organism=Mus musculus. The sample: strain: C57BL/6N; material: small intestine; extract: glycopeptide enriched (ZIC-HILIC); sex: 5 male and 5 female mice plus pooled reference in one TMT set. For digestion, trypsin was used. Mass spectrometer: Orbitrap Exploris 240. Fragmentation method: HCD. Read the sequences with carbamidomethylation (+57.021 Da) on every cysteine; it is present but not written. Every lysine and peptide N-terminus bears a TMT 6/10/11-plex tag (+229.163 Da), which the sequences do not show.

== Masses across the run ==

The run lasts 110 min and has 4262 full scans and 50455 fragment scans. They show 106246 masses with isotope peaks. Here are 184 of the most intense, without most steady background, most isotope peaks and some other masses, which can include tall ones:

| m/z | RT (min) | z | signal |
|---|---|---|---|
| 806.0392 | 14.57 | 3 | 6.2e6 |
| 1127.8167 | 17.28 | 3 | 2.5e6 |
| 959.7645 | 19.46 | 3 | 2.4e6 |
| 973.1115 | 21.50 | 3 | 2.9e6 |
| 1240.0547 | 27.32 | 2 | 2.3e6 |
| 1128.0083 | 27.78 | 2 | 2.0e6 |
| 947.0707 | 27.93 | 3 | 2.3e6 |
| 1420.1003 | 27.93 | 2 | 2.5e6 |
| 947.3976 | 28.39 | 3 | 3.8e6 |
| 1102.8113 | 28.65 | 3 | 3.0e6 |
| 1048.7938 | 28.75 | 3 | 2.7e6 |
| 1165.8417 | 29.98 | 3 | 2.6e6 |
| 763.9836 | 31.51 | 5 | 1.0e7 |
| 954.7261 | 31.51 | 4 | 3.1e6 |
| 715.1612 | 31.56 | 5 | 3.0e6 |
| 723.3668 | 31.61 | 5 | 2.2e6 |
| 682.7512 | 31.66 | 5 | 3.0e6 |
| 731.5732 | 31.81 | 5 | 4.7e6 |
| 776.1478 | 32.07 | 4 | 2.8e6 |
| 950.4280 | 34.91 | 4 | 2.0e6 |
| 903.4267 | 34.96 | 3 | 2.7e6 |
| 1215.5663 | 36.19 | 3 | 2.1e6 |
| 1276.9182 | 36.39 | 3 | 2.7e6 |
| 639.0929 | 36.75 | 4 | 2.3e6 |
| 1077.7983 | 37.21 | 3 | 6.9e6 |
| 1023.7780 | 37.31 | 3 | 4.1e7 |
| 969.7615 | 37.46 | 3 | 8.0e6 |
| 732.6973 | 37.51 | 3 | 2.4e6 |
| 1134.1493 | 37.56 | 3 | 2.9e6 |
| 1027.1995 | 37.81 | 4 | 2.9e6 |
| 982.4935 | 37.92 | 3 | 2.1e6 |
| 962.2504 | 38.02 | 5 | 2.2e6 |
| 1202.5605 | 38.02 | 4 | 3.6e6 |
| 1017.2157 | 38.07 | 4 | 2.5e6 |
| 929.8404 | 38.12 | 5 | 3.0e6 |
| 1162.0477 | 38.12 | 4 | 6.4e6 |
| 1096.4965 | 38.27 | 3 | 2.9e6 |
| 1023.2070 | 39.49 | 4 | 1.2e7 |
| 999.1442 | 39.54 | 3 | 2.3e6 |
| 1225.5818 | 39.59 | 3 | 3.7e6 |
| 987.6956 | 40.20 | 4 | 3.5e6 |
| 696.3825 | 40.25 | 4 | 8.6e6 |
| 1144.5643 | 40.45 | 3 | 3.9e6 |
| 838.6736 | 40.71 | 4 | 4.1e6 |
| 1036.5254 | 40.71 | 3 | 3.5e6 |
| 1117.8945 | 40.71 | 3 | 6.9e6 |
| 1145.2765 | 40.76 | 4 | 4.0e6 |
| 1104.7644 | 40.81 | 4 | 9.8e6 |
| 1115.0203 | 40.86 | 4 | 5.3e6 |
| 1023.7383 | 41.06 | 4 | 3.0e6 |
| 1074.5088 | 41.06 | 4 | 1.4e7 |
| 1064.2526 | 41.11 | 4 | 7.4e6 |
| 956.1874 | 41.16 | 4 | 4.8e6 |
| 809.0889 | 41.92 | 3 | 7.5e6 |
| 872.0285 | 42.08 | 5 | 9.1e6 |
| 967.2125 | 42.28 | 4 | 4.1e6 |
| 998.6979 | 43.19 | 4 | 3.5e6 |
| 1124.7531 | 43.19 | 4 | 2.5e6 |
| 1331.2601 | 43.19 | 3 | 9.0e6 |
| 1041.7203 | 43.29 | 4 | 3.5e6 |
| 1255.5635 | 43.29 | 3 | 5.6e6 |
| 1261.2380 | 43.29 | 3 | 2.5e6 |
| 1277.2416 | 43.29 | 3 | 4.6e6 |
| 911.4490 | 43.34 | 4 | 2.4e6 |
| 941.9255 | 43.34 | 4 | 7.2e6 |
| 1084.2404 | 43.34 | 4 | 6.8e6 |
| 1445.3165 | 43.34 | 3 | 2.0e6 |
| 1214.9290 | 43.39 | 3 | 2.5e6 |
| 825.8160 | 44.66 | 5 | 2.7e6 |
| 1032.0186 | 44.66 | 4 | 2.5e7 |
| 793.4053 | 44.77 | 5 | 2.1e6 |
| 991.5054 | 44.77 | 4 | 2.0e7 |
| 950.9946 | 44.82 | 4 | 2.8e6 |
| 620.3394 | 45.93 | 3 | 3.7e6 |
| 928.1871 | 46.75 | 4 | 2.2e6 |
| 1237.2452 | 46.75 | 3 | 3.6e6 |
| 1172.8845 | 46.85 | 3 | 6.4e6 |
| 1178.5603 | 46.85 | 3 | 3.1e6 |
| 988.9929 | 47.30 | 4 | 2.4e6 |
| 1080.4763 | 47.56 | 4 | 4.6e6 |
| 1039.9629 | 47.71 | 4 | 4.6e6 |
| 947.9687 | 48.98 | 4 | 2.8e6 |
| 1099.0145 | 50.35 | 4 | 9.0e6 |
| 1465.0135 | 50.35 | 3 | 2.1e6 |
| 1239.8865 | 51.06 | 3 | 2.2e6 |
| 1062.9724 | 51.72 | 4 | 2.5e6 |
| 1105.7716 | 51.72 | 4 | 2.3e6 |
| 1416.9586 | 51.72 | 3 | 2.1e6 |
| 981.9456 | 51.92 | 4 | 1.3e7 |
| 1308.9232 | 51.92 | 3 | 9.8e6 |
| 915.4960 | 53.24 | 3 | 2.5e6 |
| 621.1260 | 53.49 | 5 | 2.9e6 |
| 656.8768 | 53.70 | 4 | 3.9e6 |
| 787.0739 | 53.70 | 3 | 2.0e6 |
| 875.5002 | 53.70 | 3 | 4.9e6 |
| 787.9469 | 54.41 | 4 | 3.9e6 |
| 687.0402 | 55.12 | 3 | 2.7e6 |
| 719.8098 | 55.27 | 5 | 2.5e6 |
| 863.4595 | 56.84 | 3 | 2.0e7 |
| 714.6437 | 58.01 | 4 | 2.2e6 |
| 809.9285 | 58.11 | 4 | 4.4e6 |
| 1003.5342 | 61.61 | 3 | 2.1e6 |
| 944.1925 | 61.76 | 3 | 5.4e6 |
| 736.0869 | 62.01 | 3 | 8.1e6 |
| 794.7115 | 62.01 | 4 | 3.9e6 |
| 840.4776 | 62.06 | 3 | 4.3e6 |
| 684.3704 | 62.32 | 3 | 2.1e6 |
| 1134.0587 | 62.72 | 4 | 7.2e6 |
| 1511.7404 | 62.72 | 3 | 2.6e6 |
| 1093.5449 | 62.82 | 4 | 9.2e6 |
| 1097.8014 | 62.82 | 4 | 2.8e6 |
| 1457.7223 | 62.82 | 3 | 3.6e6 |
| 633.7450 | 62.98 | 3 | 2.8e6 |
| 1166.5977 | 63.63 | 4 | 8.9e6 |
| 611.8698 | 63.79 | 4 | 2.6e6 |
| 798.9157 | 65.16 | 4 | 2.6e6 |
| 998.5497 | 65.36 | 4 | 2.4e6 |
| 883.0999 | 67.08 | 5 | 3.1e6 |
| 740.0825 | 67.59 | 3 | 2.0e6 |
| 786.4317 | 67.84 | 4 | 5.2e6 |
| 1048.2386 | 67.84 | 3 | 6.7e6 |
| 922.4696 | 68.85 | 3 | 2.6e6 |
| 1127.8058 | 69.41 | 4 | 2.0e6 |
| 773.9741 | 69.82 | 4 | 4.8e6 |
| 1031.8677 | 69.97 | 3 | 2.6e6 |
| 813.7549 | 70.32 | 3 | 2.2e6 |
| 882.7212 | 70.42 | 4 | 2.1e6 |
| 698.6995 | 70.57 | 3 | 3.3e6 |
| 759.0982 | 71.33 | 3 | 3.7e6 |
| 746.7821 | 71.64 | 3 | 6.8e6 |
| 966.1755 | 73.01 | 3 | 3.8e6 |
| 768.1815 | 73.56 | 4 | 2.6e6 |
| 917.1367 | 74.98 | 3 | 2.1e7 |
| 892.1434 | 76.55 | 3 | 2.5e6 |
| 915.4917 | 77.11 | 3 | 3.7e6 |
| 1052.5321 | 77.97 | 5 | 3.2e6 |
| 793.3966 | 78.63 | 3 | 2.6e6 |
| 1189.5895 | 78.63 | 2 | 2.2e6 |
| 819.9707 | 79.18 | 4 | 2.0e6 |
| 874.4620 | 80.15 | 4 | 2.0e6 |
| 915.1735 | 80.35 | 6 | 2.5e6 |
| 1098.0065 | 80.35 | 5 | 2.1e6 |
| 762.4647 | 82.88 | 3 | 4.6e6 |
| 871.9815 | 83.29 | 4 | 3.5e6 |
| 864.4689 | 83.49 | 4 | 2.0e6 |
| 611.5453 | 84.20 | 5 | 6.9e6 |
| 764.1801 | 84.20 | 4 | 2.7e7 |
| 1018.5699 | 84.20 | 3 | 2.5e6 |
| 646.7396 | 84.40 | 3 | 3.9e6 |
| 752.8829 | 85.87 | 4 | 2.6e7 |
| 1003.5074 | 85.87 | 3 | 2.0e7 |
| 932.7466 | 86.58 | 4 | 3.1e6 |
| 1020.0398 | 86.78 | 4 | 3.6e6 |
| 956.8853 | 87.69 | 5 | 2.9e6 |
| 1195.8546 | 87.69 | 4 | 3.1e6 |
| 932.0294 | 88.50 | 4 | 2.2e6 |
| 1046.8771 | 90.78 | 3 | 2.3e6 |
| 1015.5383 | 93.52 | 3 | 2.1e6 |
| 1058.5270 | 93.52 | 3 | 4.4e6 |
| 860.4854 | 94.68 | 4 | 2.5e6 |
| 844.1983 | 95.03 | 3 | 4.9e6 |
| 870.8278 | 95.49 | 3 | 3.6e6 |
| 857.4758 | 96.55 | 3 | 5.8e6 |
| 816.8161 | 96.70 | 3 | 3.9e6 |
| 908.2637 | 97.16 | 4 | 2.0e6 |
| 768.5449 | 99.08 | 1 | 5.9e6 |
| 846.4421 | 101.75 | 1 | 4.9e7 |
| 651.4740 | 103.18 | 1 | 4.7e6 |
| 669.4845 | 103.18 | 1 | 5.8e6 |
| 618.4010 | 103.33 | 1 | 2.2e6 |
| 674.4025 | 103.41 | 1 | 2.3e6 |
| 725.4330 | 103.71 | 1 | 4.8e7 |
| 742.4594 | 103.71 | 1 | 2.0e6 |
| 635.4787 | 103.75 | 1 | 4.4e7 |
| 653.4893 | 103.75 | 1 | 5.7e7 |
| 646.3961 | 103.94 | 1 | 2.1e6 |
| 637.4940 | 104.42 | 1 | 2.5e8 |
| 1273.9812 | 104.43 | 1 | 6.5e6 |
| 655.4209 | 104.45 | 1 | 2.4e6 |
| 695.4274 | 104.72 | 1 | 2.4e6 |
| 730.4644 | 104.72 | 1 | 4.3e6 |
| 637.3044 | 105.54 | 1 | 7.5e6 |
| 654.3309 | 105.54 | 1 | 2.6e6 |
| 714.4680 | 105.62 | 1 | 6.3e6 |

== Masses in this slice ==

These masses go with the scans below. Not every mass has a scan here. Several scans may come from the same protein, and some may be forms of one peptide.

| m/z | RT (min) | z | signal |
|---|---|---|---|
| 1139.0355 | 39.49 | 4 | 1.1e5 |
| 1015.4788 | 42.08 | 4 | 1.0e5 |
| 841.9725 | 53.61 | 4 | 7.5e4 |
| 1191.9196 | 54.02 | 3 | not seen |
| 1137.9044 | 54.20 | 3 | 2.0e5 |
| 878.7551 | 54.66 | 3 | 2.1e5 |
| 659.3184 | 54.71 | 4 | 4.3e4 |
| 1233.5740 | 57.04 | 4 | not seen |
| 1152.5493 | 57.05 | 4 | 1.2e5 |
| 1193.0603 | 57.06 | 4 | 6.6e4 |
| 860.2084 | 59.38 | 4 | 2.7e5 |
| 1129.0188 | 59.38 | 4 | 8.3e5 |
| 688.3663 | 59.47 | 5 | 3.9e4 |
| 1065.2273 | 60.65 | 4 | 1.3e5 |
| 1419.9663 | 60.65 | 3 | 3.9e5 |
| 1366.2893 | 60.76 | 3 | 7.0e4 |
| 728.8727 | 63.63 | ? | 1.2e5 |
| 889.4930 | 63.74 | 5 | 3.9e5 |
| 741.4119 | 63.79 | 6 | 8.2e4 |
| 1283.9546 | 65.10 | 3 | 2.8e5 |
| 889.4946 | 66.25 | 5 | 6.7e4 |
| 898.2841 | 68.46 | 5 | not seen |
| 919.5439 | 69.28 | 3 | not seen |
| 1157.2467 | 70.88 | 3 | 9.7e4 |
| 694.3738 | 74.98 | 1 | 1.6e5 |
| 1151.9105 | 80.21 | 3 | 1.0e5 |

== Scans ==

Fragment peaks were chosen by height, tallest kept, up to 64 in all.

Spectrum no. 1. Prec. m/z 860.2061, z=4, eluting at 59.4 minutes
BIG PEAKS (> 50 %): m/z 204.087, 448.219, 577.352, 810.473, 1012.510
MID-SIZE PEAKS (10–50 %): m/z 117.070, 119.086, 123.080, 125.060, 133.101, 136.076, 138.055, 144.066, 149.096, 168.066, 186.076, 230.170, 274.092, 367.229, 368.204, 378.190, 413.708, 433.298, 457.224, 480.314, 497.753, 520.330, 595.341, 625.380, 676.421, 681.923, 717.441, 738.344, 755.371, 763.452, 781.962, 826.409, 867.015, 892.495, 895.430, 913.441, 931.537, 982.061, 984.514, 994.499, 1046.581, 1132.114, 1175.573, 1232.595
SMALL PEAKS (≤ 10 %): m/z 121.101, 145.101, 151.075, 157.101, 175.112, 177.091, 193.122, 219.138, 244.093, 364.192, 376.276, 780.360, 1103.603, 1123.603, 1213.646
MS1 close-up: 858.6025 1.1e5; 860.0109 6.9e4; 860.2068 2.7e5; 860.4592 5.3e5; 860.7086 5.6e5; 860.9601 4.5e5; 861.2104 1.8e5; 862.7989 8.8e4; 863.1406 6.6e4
Match: HIDCASVYGNETEIGEALKESVGSGK
Conf.: 99%
Competing matches: none close
Identified fragments:
136.076 → imm Y
230.170 → whole tag
244.093 → int NE
367.229 → b1
376.276 → y1
378.190 → b4^2
413.708 → b5^2
433.298 → y2
448.219 → b6-H2O^2
457.224 → b6^2
480.314 → b2
497.753 → b7-H2O^2
520.330 → y3
577.352 → y4
595.341 → b3
625.380 → y8^2
676.421 → y5
681.923 → y9^2
717.441 → y10^2
738.344 → b11^2
755.371 → b4
763.452 → y6
780.360 → b12-NH3^2
781.962 → y11^2
810.473 → y12^2
826.409 → b5
867.015 → y13^2
892.495 → y7
895.430 → b6-H2O
913.441 → b6
931.537 → y14^2
982.061 → y15^2
984.514 → a7
994.499 → b7-H2O
1012.510 → b7
1046.581 → y16^2
1103.603 → y17^2
1123.603 → y18-NH3^2
1132.114 → y18^2
1175.573 → b8
1213.646 → y19^2
1232.595 → b9

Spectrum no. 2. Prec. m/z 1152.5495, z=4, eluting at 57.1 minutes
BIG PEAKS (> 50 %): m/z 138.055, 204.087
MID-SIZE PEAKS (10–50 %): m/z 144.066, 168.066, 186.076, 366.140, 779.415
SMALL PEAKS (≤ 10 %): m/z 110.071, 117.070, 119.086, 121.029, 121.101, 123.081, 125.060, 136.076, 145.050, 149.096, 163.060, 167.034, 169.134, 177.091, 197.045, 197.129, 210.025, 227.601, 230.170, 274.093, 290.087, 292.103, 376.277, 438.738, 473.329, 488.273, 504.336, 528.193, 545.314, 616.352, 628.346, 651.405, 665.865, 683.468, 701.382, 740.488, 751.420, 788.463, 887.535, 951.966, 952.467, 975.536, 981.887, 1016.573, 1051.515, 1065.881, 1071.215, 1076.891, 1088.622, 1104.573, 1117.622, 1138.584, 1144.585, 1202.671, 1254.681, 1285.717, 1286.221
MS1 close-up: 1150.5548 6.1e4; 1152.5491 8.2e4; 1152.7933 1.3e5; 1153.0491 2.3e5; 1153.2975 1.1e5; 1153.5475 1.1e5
Match: SLDAYPVLNQAQAMENHTEVHFQK carrying about 1379 Da of N-glycan of unsettled composition
Conf.: 90%
Competing matches: none close
Identified fragments:
110.071 → imm H
136.076 → imm Y
138.055 → oxonium HexNAc fragment
144.066 → oxonium HexNAc fragment
168.066 → oxonium HexNAc-2H2O
169.134 → int PV-CO
186.076 → oxonium HexNAc-H2O
197.129 → int PV
204.087 → oxonium HexNAc
230.170 → whole tag
366.140 → oxonium HexHexNAc
376.277 → y1
504.336 → y2
528.193 → oxonium Hex2HexNAc
545.314 → b3
616.352 → b4
651.405 → y3
751.420 → a5
779.415 → b5
788.463 → y4
887.535 → y5
975.536 → b7
1016.573 → y6
1076.891 → Y0^3
1088.622 → b8
1117.622 → y7
1144.585 → Y1^3
1202.671 → b9
1254.681 → y8

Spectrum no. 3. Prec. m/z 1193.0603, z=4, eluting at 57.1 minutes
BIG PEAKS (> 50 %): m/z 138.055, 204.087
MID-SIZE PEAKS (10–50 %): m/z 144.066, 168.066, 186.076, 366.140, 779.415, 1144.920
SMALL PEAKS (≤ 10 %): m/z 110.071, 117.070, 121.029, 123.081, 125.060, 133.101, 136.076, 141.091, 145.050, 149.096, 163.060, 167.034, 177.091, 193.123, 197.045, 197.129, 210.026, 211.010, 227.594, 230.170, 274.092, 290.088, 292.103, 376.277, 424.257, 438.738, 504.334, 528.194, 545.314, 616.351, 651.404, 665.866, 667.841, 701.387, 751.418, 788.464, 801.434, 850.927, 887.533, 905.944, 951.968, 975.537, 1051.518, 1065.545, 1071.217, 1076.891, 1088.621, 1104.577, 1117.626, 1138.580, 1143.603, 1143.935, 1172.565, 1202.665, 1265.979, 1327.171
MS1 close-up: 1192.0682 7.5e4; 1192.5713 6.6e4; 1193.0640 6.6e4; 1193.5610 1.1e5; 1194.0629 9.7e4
Match: no reliable match

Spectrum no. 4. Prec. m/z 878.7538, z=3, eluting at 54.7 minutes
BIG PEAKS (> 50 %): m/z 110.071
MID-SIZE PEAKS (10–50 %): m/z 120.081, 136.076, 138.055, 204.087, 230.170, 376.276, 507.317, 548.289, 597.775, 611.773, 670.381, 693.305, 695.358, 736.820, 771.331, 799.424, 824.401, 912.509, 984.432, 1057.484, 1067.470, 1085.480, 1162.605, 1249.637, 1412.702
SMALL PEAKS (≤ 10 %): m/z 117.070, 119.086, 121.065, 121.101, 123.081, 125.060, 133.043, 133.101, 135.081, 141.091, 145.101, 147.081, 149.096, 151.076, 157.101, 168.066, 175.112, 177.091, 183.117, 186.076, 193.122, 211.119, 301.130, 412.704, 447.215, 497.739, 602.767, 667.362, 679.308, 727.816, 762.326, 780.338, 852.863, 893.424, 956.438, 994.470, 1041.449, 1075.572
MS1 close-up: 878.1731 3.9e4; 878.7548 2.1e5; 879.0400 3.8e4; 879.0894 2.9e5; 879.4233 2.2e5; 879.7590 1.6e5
Match: GSSSFECTHYSSYLEYMK
Conf.: 99%
Competing matches: none close
Identified fragments:
110.071 → imm H
120.081 → imm F
133.043 → imm C(cam)
136.076 → imm Y
230.170 → whole tag
301.130 → int HY
376.276 → y1
507.317 → y2
548.289 → b4
602.767 → b9-H2O^2
611.773 → b9^2
667.362 → a5
670.381 → y3
693.305 → b10^2
695.358 → b5
727.816 → b11-H2O^2
736.820 → b11^2
771.331 → b12-H2O^2
780.338 → b12^2
799.424 → y4
824.401 → b6
852.863 → b13-H2O^2
912.509 → y5
956.438 → a7
984.432 → b7
1057.484 → a8
1067.470 → b8-H2O
1075.572 → y6
1085.480 → b8
1162.605 → y7
1249.637 → y8
1412.702 → y9

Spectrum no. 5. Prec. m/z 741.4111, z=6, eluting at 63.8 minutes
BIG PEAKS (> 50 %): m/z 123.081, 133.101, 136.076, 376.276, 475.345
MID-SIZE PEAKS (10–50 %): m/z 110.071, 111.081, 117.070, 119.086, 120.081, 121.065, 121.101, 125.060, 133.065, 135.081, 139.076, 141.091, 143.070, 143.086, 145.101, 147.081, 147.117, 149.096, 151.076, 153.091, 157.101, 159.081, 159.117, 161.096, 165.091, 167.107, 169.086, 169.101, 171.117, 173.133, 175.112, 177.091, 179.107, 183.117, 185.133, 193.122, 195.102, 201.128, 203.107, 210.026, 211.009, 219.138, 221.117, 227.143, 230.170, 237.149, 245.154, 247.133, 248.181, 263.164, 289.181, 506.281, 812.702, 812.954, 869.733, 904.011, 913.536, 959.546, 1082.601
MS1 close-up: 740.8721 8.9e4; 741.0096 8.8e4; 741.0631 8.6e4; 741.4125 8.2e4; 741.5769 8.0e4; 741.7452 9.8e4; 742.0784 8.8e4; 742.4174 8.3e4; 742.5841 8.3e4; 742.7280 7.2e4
Match: FEPFSNKGQTLVVQFTVKHEQNIDCGGGYVK
Conf.: 60%
Competing matches: none close
Identified fragments:
110.071 → imm H
120.081 → imm F
136.076 → imm Y
230.170 → whole tag
376.276 → y1
475.345 → y2
506.281 → b2
904.011 → b12^2
913.536 → b18^3
1082.601 → b15-NH3^2

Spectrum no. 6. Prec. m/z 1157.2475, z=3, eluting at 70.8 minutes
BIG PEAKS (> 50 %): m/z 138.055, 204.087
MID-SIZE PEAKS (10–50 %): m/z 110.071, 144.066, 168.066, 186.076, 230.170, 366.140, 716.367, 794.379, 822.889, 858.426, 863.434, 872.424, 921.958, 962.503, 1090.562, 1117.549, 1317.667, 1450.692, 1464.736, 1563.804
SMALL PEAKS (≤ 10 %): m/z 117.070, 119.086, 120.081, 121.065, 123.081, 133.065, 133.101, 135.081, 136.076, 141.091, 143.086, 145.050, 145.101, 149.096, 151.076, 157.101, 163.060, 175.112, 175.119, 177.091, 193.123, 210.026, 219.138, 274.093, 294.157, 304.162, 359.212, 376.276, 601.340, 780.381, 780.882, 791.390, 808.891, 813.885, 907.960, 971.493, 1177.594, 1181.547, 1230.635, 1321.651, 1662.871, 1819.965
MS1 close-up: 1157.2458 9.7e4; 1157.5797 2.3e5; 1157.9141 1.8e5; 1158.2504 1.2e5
Match: EIEDFVQSSGEHGVVVFSLGSM(ox)VGSITEER
Conf.: 99%
Competing matches: none close
Identified fragments:
110.071 → imm H
120.081 → imm F
175.119 → y1
230.170 → whole tag
294.157 → int HGV
304.162 → y2
359.212 → b1
601.340 → b3
716.367 → b4
791.390 → y7
794.379 → b12^2
813.885 → b13-H2O^2
822.889 → b13^2
863.434 → b5
872.424 → b14^2
921.958 → b15^2
962.503 → b6
971.493 → b16^2
1090.562 → b7
1117.549 → y11-CH4SO
1177.594 → b8
1181.547 → y11
1230.635 → y12-CH4SO
1317.667 → y13-CH4SO
1321.651 → b10
1450.692 → b11
1464.736 → y14-CH4SO
1563.804 → y15-CH4SO
1662.871 → y16-CH4SO

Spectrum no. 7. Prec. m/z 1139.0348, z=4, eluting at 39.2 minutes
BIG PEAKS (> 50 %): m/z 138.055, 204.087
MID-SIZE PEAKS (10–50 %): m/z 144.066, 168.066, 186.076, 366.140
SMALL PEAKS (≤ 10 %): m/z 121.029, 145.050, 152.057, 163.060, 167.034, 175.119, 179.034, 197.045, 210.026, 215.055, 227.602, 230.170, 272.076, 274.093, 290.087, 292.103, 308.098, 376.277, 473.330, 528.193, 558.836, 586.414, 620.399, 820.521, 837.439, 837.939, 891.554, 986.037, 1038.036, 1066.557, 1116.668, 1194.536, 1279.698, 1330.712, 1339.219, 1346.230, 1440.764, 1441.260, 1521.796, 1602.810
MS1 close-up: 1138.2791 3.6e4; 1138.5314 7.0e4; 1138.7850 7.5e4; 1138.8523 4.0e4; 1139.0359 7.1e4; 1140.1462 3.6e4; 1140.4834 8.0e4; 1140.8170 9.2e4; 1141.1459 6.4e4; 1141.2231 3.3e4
Match: RSNSTPATNEAPQATVFPK with an N-glycan of about 2077 Da, composition not settled, taking the precursor as the M+2 isotope peak
Conf.: 90%
Competing matches: none close
Identified fragments:
138.055 → oxonium HexNAc fragment
144.066 → oxonium HexNAc fragment
168.066 → oxonium HexNAc-2H2O
186.076 → oxonium HexNAc-H2O
204.087 → oxonium HexNAc
230.170 → whole tag
366.140 → oxonium HexHexNAc
376.277 → y1
473.330 → y2
528.193 → oxonium Hex2HexNAc
558.836 → y8^2
620.399 → y3
820.521 → y5
891.554 → y6
1116.668 → y8
1339.219 → Y1^2
1440.764 → Y2^2
1441.260 → Y2^2 M+1
1521.796 → Y3^2
1602.810 → Y4^2

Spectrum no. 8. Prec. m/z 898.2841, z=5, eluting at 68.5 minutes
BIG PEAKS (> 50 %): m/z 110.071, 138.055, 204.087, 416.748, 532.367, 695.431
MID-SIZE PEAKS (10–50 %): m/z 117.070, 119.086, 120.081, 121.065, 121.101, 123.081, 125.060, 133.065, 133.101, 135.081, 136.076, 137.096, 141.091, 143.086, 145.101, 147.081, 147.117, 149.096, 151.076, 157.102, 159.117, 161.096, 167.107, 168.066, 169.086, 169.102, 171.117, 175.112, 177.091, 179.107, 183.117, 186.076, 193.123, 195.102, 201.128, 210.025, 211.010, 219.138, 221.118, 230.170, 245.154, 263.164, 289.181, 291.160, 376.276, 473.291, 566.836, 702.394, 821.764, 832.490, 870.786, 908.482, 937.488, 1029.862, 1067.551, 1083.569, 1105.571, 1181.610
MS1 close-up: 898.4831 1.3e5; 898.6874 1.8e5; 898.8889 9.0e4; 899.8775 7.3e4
Match: STLKEDVGDEGEEEKEFISYNINIDIHYGVK
Conf.: 90%
Competing matches: none close
Identified fragments:
110.071 → imm H
120.081 → imm F
136.076 → imm Y
230.170 → whole tag
376.276 → y1
416.748 → y5^2
473.291 → y6^2
532.367 → y3
566.836 → b6^2
695.431 → y4
702.394 → b9^2
821.764 → b16^3
832.490 → y5
870.786 → b17^3
908.482 → b18^3
937.488 → b19^3
1029.862 → b21^3
1067.551 → b22^3
1105.571 → b23^3
1181.610 → b25^3

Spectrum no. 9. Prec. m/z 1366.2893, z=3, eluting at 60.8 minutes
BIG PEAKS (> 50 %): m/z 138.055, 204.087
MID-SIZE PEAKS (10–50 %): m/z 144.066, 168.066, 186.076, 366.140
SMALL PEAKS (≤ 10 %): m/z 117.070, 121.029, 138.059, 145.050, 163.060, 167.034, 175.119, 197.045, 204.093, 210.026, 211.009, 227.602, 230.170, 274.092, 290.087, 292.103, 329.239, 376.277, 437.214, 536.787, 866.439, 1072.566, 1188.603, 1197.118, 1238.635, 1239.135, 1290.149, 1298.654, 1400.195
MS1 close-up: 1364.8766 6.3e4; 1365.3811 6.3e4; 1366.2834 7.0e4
Match: VWNSTFIEDYKDFDR, glycosylated (about 1703 Da of glycan, composition uncertain), taking the precursor as the M+1 isotope peak
Conf.: 90%
Competing matches: none close
Identified fragments:
138.055 → oxonium HexNAc fragment
144.066 → oxonium HexNAc fragment
168.066 → oxonium HexNAc-2H2O
175.119 → y1
186.076 → oxonium HexNAc-H2O
204.087 → oxonium HexNAc
230.170 → whole tag
329.239 → b1
366.140 → oxonium HexHexNAc
437.214 → y3
536.787 → y6^2
1072.566 → y6
1197.118 → Y0^2
1298.654 → Y1^2
1400.195 → Y2^2

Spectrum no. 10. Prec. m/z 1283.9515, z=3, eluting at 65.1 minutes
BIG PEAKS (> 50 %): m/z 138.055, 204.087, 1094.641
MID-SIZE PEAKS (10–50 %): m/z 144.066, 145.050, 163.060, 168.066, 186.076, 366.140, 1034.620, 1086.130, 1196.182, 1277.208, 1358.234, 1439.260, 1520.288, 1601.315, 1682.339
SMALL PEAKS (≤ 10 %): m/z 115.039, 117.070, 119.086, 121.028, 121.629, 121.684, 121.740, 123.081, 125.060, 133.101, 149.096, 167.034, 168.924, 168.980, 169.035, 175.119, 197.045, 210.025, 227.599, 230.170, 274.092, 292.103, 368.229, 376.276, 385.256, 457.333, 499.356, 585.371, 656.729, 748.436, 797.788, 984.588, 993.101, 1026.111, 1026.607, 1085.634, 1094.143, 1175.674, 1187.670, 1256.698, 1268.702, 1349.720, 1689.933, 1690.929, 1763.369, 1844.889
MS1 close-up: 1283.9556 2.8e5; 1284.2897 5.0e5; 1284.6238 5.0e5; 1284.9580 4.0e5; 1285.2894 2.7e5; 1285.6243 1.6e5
Match: LRPIVIAMNYSLPLR, glycosylated (about 1865 Da of glycan, composition uncertain)
Conf.: 90%
Competing matches: none close
Identified fragments:
138.055 → oxonium HexNAc fragment
144.066 → oxonium HexNAc fragment
168.066 → oxonium HexNAc-2H2O
175.119 → y1
186.076 → oxonium HexNAc-H2O
204.087 → oxonium HexNAc
230.170 → whole tag
366.140 → oxonium HexHexNAc
368.229 → y3-NH3
385.256 → y3
499.356 → b2
585.371 → y5
748.436 → y6
797.788 → Y2^3
993.101 → Y0^2
1094.641 → Y1^2
1196.182 → Y2^2
1277.208 → Y3^2
1358.234 → Y4^2
1439.260 → Y5^2

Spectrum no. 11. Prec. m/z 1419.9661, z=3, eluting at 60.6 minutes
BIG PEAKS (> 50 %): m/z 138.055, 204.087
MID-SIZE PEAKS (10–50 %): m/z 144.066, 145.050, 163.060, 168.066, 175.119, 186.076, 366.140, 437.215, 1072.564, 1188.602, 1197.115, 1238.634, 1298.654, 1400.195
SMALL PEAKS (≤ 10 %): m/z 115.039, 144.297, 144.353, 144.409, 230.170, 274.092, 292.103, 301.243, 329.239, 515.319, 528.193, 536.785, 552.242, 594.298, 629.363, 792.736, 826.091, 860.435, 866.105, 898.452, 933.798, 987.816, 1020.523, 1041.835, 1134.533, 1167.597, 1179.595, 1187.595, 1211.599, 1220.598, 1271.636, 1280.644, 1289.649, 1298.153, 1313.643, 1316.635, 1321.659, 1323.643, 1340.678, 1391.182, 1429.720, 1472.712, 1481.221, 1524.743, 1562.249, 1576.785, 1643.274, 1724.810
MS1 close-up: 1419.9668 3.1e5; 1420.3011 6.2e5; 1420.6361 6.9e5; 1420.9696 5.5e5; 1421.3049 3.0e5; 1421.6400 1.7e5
Match: VWNSTFIEDYKDFDR with an N-glycan of about 1865 Da, composition not settled
Conf.: 90%
Competing matches: none close
Identified fragments:
138.055 → oxonium HexNAc fragment
144.066 → oxonium HexNAc fragment
168.066 → oxonium HexNAc-2H2O
175.119 → y1
186.076 → oxonium HexNAc-H2O
204.087 → oxonium HexNAc
230.170 → whole tag
301.243 → a1
329.239 → b1
366.140 → oxonium HexHexNAc
437.215 → y3
515.319 → b2
528.193 → oxonium Hex2HexNAc
536.785 → y6^2
552.242 → y4
594.298 → y7^2
629.363 → b3
866.105 → Y1^3
933.798 → Y2^3
987.816 → Y3^3
1041.835 → Y4^3
1072.564 → y6
1187.595 → y7
1197.115 → Y0^2
1298.654 → Y1^2
1316.635 → y8
1321.659 → b9
1400.195 → Y2^2
1429.720 → y9
1481.221 → Y3^2
1562.249 → Y4^2
1576.785 → y10
1643.274 → Y5^2

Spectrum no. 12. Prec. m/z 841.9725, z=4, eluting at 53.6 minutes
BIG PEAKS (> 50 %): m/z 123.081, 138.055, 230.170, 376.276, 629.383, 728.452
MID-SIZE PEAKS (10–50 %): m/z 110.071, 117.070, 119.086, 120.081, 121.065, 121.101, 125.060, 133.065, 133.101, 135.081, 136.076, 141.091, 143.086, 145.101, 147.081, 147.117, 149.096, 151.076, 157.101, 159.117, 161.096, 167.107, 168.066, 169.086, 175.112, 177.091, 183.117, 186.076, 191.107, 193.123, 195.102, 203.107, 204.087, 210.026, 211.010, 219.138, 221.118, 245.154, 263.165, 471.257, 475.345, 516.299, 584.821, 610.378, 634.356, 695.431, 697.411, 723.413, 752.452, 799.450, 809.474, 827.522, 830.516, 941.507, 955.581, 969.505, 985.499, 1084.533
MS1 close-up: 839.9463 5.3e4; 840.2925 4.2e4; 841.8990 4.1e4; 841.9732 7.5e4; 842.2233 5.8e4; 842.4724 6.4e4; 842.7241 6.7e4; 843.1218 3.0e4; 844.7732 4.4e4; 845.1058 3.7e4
Match: GQTLVVQFTVKHEQNIDCGGGYVK
Conf.: 99%
Competing matches: none close
Identified fragments:
110.071 → imm H
120.081 → imm F
136.076 → imm Y
230.170 → whole tag
376.276 → y1
475.345 → y2
516.299 → b3
629.383 → b4
695.431 → y4
723.413 → b15^3
728.452 → b5
752.452 → y5
799.450 → b17^3
809.474 → y6
827.522 → b6
830.516 → b11^2
955.581 → b7
969.505 → y7
1084.533 → y8
Likely also present: HFIEQGINVCLCQSYAK, charge 3, m/z 842.45; its peaks: y3 610.378, y4 697.411, b6 941.507, y6 985.499

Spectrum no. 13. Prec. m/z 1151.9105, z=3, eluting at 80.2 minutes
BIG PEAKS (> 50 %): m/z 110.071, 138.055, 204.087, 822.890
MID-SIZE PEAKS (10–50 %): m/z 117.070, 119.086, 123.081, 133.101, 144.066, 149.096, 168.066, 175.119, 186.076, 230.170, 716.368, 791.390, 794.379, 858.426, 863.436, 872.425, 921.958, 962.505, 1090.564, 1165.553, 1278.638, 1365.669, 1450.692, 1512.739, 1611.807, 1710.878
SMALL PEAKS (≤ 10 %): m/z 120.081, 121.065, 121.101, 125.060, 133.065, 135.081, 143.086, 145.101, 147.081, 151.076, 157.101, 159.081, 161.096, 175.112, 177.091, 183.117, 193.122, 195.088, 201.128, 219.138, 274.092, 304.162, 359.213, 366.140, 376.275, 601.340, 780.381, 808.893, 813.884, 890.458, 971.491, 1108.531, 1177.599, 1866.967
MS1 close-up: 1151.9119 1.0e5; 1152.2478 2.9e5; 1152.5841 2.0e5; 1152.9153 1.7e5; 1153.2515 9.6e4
Relative to scan 6, this peptide measures about 16.01 Da lighter. The peaks in common include scan 6's b12^2, b13^2, b14^2, b15^2, b16^2, y1, y2 and y7. Shifted by that mass: that scan's y11 to 1165.553.
Match: EIEDFVQSSGEHGVVVFSLGSMVGSITEER
Conf.: 99%
Competing matches: none close
Identified fragments:
110.071 → imm H
120.081 → imm F
175.119 → y1
195.088 → int HG
230.170 → whole tag
304.162 → y2
359.213 → b1
601.340 → b3
716.368 → b4
791.390 → y7
794.379 → b12^2
813.884 → b13-H2O^2
822.890 → b13^2
863.436 → b5
872.425 → b14^2
890.458 → y8
921.958 → b15^2
962.505 → b6
971.491 → b16^2
1090.564 → b7
1108.531 → y10
1165.553 → y11
1177.599 → b8
1278.638 → y12
1365.669 → y13
1450.692 → b11
1512.739 → y14
1611.807 → y15
1710.878 → y16
1866.967 → y18

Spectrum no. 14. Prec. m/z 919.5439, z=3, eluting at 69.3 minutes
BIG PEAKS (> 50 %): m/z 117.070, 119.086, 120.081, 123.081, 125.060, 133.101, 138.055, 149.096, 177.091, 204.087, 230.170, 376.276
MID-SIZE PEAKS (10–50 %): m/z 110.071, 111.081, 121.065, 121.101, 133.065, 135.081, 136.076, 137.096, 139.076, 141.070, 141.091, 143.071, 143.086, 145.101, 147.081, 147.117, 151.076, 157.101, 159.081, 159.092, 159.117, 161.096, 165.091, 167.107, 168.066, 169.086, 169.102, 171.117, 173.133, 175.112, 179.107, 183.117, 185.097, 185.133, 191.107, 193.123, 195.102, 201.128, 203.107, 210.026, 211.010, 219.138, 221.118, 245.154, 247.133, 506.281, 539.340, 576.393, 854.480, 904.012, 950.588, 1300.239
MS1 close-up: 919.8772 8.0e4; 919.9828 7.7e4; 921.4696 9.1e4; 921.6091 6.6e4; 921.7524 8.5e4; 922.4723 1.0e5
Match: FEPFSNKGQTLVVQFTVK
Conf.: 90%
Competing matches: none close
Identified fragments:
120.081 → imm F
230.170 → whole tag
376.276 → y1
506.281 → b2
576.393 → y3
854.480 → b11^2
904.012 → b12^2
950.588 → y6

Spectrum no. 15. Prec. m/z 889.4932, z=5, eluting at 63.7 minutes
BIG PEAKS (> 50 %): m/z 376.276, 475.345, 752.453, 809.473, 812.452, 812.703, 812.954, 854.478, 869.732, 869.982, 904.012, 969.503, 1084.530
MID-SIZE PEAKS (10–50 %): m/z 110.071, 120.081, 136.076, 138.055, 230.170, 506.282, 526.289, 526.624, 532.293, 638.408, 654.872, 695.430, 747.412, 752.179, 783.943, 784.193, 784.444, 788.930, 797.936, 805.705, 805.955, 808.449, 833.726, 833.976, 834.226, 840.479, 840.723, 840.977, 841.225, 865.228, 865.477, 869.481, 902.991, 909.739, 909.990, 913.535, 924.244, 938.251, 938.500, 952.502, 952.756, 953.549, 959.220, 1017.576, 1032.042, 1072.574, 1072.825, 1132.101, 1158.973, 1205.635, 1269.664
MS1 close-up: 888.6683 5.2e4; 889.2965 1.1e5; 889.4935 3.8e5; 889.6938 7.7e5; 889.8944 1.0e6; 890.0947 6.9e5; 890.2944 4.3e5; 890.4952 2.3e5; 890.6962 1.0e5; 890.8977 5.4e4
Relative to scan 12, this peptide measures about 1078.57 Da heavier. The peaks in common include that scan's y1, y2, y4, y5, y6, y7 and y8. Moved by the same mass, divided by the ion's charge: scan 12's b17^3 to 1158.973 (b24^3 here).
Match: FEPFSNKGQTLVVQFTVKHEQNIDCGGGYVK
Conf.: 99%
Competing matches: none close
Identified fragments:
110.071 → imm H
120.081 → imm F
136.076 → imm Y
230.170 → whole tag
376.276 → y1
475.345 → y2
506.282 → b2
638.408 → y3
654.872 → b7^2
695.430 → y4
747.412 → b9^2
752.453 → y5
788.930 → b10-H2O^2
797.936 → b10^2
809.473 → y6
854.478 → b11^2
904.012 → b12^2
913.535 → b18^3
953.549 → b13^2
959.220 → b19^3
969.503 → y7
1017.576 → b14^2
1032.042 → y14^2
1072.574 → y15-H2O^2
1084.530 → y8
1132.101 → y16^2
1158.973 → b24^3
1205.635 → y17^2
1269.664 → y18^2

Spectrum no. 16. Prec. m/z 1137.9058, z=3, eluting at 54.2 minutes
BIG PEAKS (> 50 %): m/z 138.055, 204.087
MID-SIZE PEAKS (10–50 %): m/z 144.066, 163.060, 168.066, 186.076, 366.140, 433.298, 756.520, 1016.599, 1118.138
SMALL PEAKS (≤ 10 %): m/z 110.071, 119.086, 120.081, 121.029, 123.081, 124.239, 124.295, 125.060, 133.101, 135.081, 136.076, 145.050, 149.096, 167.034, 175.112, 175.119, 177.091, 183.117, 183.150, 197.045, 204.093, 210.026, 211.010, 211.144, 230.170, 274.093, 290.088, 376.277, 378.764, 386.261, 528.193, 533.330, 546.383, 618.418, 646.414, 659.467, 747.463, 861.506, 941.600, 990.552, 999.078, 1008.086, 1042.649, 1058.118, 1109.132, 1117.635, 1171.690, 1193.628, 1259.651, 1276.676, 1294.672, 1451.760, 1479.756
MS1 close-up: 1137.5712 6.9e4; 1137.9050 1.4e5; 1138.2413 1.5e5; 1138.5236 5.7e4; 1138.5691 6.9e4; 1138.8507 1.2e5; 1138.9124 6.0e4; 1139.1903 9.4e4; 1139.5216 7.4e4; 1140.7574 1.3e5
Match: GVFITNETGQPLIGK plus an N-glycan near 1379 Da; its composition is open, taking the precursor as the M+1 isotope peak
Conf.: 90%
Competing matches: none close
Identified fragments:
120.081 → imm F
138.055 → oxonium HexNAc fragment
144.066 → oxonium HexNAc fragment
168.066 → oxonium HexNAc-2H2O
183.150 → int PL-CO
186.076 → oxonium HexNAc-H2O
204.087 → oxonium HexNAc
211.144 → int PL
230.170 → whole tag
366.140 → oxonium HexHexNAc
376.277 → y1
378.764 → y5^2
386.261 → b2
433.298 → y2
528.193 → oxonium Hex2HexNAc
533.330 → b3
546.383 → y3
618.418 → a4
646.414 → b4
659.467 → y4
747.463 → b5
756.520 → y5
861.506 → b6
941.600 → y7
990.552 → b7
1016.599 → Y0^2
1042.649 → y8
1118.138 → Y1^2
1171.690 → y9
1259.651 → b10-NH3
1276.676 → b10

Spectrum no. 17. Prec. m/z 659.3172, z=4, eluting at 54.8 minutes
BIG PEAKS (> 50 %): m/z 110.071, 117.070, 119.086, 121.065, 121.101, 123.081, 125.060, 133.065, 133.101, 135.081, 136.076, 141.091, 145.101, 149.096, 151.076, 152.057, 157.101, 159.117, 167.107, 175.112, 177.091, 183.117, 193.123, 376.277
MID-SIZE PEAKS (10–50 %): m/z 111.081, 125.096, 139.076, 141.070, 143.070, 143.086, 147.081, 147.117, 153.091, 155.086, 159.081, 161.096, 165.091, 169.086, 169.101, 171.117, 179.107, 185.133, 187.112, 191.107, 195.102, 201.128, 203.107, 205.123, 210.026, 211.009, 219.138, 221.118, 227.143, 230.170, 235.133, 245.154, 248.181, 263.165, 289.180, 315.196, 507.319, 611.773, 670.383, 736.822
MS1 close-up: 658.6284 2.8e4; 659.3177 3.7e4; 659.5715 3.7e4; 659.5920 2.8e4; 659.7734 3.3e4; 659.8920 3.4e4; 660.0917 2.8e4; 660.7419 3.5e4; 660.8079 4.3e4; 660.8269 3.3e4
Same neutral mass as scan 4, in a different charge state and at about the same time. Recurring here: that scan's b9^2, b11^2, y1, y2 and y3.
Match: GSSSFECTHYSSYLEYMK
Conf.: 90%
Competing matches: none close
Identified fragments:
110.071 → imm H
136.076 → imm Y
230.170 → whole tag
376.277 → y1
507.319 → y2
611.773 → b9^2
670.383 → y3
736.822 → b11^2

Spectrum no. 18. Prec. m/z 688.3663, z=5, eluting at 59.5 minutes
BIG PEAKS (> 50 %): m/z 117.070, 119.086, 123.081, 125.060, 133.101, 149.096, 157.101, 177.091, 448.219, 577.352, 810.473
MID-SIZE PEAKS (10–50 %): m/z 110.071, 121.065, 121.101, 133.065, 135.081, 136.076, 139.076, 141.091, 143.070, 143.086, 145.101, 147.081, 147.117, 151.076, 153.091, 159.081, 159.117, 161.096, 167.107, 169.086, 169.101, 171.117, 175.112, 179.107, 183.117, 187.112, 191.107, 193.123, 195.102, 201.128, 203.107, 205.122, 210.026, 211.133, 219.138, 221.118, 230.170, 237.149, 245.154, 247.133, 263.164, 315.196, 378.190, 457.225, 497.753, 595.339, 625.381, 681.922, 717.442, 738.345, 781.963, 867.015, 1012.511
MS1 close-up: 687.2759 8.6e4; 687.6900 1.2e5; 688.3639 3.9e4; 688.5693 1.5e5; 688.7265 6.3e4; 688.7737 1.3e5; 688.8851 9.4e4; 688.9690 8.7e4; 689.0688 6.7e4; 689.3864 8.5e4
Same neutral mass as scan 1, at another charge and at about the same time. Shared peaks include that scan's b11^2, y4, y8^2, y9^2, y10^2, y11^2, y12^2 and y13^2.
Match: HIDCASVYGNETEIGEALKESVGSGK
Conf.: 90%
Competing matches: none close
Identified fragments:
110.071 → imm H
136.076 → imm Y
230.170 → whole tag
378.190 → b4^2
448.219 → b6-H2O^2
457.225 → b6^2
497.753 → b7-H2O^2
577.352 → y4
595.339 → b3
625.381 → y8^2
681.922 → y9^2
717.442 → y10^2
738.345 → b11^2
781.963 → y11^2
810.473 → y12^2
867.015 → y13^2
1012.511 → b7

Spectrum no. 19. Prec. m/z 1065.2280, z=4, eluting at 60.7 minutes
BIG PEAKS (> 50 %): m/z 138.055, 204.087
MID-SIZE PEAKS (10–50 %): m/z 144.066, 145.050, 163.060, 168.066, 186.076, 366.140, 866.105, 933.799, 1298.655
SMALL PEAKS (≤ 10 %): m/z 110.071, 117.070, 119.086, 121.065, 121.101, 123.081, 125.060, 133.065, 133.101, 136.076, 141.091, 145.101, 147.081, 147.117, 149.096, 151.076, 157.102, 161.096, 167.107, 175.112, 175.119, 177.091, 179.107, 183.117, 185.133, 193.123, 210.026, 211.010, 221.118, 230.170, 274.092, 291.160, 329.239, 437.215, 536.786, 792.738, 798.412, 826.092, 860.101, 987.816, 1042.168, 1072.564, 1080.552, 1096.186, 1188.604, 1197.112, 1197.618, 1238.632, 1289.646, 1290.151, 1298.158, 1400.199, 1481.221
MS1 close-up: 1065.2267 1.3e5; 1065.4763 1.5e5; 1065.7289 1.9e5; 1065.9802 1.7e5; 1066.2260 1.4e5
Match: VWNSTFIEDYKDFDR, glycosylated (about 1865 Da of glycan, composition uncertain)
Conf.: 90%
Competing matches: none close
Identified fragments:
136.076 → imm Y
138.055 → oxonium HexNAc fragment
144.066 → oxonium HexNAc fragment
168.066 → oxonium HexNAc-2H2O
175.119 → y1
186.076 → oxonium HexNAc-H2O
204.087 → oxonium HexNAc
230.170 → whole tag
329.239 → b1
366.140 → oxonium HexHexNAc
437.215 → y3
536.786 → y6^2
798.412 → Y0^3
866.105 → Y1^3
933.799 → Y2^3
987.816 → Y3^3
1072.564 → y6
1197.112 → Y0^2
1197.618 → Y0^2 M+1
1298.655 → Y1^2
1400.199 → Y2^2
1481.221 → Y3^2

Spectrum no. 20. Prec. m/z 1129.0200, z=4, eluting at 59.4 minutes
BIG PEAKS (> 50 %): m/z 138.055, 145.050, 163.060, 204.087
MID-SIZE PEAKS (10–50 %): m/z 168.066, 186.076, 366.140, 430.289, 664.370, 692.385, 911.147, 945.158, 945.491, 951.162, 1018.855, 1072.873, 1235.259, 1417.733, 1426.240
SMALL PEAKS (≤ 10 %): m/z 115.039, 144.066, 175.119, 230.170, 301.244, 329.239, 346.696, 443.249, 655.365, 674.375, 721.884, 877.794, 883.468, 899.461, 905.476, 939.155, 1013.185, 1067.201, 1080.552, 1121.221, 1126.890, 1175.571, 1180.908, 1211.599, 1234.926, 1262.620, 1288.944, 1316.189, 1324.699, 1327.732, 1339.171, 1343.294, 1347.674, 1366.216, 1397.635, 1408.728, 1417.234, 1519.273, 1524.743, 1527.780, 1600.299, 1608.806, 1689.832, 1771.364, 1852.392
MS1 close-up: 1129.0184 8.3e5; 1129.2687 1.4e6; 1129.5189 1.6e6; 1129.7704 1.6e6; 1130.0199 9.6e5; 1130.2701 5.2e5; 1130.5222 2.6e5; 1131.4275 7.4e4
Match: VWNSTFIEDYKDFDRVR plus an N-glycan near 1865 Da; its composition is open
Conf.: 90%
Competing matches: none close
Identified fragments:
138.055 → oxonium HexNAc fragment
144.066 → oxonium HexNAc fragment
168.066 → oxonium HexNAc-2H2O
175.119 → y1
186.076 → oxonium HexNAc-H2O
204.087 → oxonium HexNAc
230.170 → whole tag
301.244 → a1
329.239 → b1
346.696 → y5^2
366.140 → oxonium HexHexNAc
430.289 → y3
443.249 → y8^3
655.365 → y8-H2O^2
664.370 → y8^2
674.375 → y5-H2O
692.385 → y5
721.884 → y9^2
883.468 → Y0^3
951.162 → Y1^3
1018.855 → Y2^3
1072.873 → Y3^3
1126.890 → Y4^3
1180.908 → Y5^3
1324.699 → Y0^2
1327.732 → y8
1426.240 → Y1^2
1527.780 → Y2^2
1608.806 → Y3^2
1689.832 → Y4^2

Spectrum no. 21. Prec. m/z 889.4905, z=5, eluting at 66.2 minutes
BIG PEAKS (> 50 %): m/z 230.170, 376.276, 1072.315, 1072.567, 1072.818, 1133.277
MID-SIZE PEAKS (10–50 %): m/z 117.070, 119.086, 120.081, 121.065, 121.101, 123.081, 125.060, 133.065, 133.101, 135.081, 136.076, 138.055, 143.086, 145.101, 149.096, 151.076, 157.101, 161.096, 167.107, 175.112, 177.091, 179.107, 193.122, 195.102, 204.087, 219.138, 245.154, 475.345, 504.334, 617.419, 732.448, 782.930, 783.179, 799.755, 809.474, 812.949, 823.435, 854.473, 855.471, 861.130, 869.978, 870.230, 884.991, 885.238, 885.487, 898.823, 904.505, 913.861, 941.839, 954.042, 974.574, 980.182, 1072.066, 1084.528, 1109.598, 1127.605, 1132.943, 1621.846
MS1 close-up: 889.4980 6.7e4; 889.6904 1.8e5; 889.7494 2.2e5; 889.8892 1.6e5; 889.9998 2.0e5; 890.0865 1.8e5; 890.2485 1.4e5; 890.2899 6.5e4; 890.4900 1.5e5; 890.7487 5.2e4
The same precursor as scan 15, but 2 min later. Recurring here: that scan's b11^2, y1, y2, y6 and y8.
Match: FEPFSNKGQTLVVQFTVKHEQNIDCGGGYVK
Conf.: 60%
Competing matches: none close
Identified fragments:
120.081 → imm F
136.076 → imm Y
230.170 → whole tag
376.276 → y1
475.345 → y2
809.474 → y6
854.473 → b11^2
1072.567 → y15-H2O^2
1084.528 → y8

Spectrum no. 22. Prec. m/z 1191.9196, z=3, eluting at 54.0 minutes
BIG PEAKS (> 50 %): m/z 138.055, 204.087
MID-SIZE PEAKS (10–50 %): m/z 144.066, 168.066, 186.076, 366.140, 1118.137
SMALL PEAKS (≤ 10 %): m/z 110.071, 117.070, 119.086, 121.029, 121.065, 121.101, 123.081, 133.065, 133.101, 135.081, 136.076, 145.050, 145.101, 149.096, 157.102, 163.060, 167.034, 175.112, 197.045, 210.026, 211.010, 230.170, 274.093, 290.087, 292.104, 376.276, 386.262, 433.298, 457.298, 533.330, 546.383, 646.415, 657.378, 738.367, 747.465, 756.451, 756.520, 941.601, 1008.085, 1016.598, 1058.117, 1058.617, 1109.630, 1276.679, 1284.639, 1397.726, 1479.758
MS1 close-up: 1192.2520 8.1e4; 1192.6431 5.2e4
Match: GVFITNETGQPLIGK with an N-glycan of about 1541 Da, composition not settled, taking the precursor as the M+1 isotope peak
Conf.: 90%
Competing matches: none close
Identified fragments:
138.055 → oxonium HexNAc fragment
144.066 → oxonium HexNAc fragment
168.066 → oxonium HexNAc-2H2O
186.076 → oxonium HexNAc-H2O
204.087 → oxonium HexNAc
230.170 → whole tag
366.140 → oxonium HexHexNAc
376.276 → y1
386.262 → b2
433.298 → y2
533.330 → b3
546.383 → y3
646.415 → b4
747.465 → b5
756.520 → y5
941.601 → y7
1016.598 → Y0^2
1118.137 → Y1^2
1276.679 → b10

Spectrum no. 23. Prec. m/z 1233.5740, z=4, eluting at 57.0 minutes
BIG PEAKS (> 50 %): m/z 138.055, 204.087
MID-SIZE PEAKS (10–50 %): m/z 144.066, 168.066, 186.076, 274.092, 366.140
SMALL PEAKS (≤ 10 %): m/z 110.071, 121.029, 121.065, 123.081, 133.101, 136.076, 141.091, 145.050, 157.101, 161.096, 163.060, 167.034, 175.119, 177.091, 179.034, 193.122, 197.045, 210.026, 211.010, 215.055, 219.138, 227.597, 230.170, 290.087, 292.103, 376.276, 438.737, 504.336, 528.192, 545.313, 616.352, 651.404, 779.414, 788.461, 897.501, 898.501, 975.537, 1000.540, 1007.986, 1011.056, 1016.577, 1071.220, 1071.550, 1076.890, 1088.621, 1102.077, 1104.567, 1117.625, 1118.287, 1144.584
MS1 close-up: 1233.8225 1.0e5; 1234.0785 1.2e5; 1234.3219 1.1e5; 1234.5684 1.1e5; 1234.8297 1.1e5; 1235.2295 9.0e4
Match: SLDAYPVLNQAQAMENHTEVHFQK carrying about 1703 Da of N-glycan of unsettled composition
Conf.: 90%
Competing matches: none close
Identified fragments:
110.071 → imm H
136.076 → imm Y
138.055 → oxonium HexNAc fragment
144.066 → oxonium HexNAc fragment
168.066 → oxonium HexNAc-2H2O
186.076 → oxonium HexNAc-H2O
204.087 → oxonium HexNAc
230.170 → whole tag
366.140 → oxonium HexHexNAc
376.276 → y1
504.336 → y2
528.192 → oxonium Hex2HexNAc
545.313 → b3
616.352 → b4
651.404 → y3
779.414 → b5
788.461 → y4
975.537 → b7
1016.577 → y6
1076.890 → Y0^3
1088.621 → b8
1117.625 → y7
1144.584 → Y1^3

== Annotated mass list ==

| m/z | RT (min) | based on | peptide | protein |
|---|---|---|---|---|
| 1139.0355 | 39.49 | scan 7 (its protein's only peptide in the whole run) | RSNSTPATNEAPQATVFPK with an N-glycan of about 2077 Da, composition not settled, taking the precursor as the M+2 isotope peak | H2-Aa (rests on one peptide) |
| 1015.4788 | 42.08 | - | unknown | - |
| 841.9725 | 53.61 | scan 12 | GQTLVVQFTVKHEQNIDCGGGYVK | Calr |
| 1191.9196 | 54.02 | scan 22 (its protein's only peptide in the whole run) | GVFITNETGQPLIGK, glycosylated (about 1541 Da of glycan, composition uncertain), taking the precursor as the M+1 isotope peak | Gaa (rests on one peptide) |
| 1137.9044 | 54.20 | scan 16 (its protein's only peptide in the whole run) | GVFITNETGQPLIGK plus an N-glycan near 1379 Da; its composition is open, taking the precursor as the M+1 isotope peak | Gaa (rests on one peptide) |
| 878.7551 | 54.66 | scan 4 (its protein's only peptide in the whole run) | GSSSFECTHYSSYLEYMK | Comt (rests on one peptide) |
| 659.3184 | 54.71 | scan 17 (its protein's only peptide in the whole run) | GSSSFECTHYSSYLEYMK | Comt (rests on one peptide) |
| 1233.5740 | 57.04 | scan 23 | SLDAYPVLNQAQAMENHTEVHFQK plus an N-glycan near 1703 Da; its composition is open | Itga3 |
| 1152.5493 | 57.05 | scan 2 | SLDAYPVLNQAQAMENHTEVHFQK plus an N-glycan near 1379 Da; its composition is open | Itga3 |
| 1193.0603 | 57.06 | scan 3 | unknown | - |
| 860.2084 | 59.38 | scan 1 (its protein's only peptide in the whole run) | HIDCASVYGNETEIGEALKESVGSGK | Akr1a1 (rests on one peptide) |
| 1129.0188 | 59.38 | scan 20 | VWNSTFIEDYKDFDRVR, glycosylated (about 1865 Da of glycan, composition uncertain) | Itga3 |
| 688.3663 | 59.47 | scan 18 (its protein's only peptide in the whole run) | HIDCASVYGNETEIGEALKESVGSGK | Akr1a1 (rests on one peptide) |
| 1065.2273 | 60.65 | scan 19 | VWNSTFIEDYKDFDR plus an N-glycan near 1865 Da; its composition is open | Itga3 |
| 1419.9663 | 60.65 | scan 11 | VWNSTFIEDYKDFDR carrying about 1865 Da of N-glycan of unsettled composition | Itga3 |
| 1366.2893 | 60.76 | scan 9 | VWNSTFIEDYKDFDR carrying about 1703 Da of N-glycan of unsettled composition, taking the precursor as the M+1 isotope peak | Itga3 |
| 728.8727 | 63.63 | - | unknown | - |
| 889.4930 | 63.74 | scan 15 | FEPFSNKGQTLVVQFTVKHEQNIDCGGGYVK | Calr |
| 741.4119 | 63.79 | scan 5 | FEPFSNKGQTLVVQFTVKHEQNIDCGGGYVK (uncertain) | Calr, if the peptide is right |
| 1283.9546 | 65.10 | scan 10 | LRPIVIAMNYSLPLR carrying about 1865 Da of N-glycan of unsettled composition | Itga3 |
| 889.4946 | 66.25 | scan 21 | FEPFSNKGQTLVVQFTVKHEQNIDCGGGYVK (uncertain) | Calr, if the peptide is right |
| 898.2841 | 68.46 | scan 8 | STLKEDVGDEGEEEKEFISYNINIDIHYGVK | Dync1h1 |
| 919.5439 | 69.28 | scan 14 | FEPFSNKGQTLVVQFTVK | Calr |
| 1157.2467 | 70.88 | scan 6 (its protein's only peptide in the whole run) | EIEDFVQSSGEHGVVVFSLGSM(ox)VGSITEER | Ugt2b34 (rests on one peptide) |
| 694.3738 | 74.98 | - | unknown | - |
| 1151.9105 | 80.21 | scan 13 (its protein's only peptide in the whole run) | EIEDFVQSSGEHGVVVFSLGSMVGSITEER | Ugt2b34 (rests on one peptide) |

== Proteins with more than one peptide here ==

- Scans 2, 9, 10, 11, 19, 20 and 23: 4 peptides of Integrin alpha-3 (Itga3, Q62470). These scans cover residues 566-580, 591-614 and 935-951 of its 1053 residues.
- Scans 12, 14 and 15: 3 peptides of Calreticulin (Calr, P14211). These scans cover residues 81-111 of its 416 residues. Scans 5 and 21 may belong here too.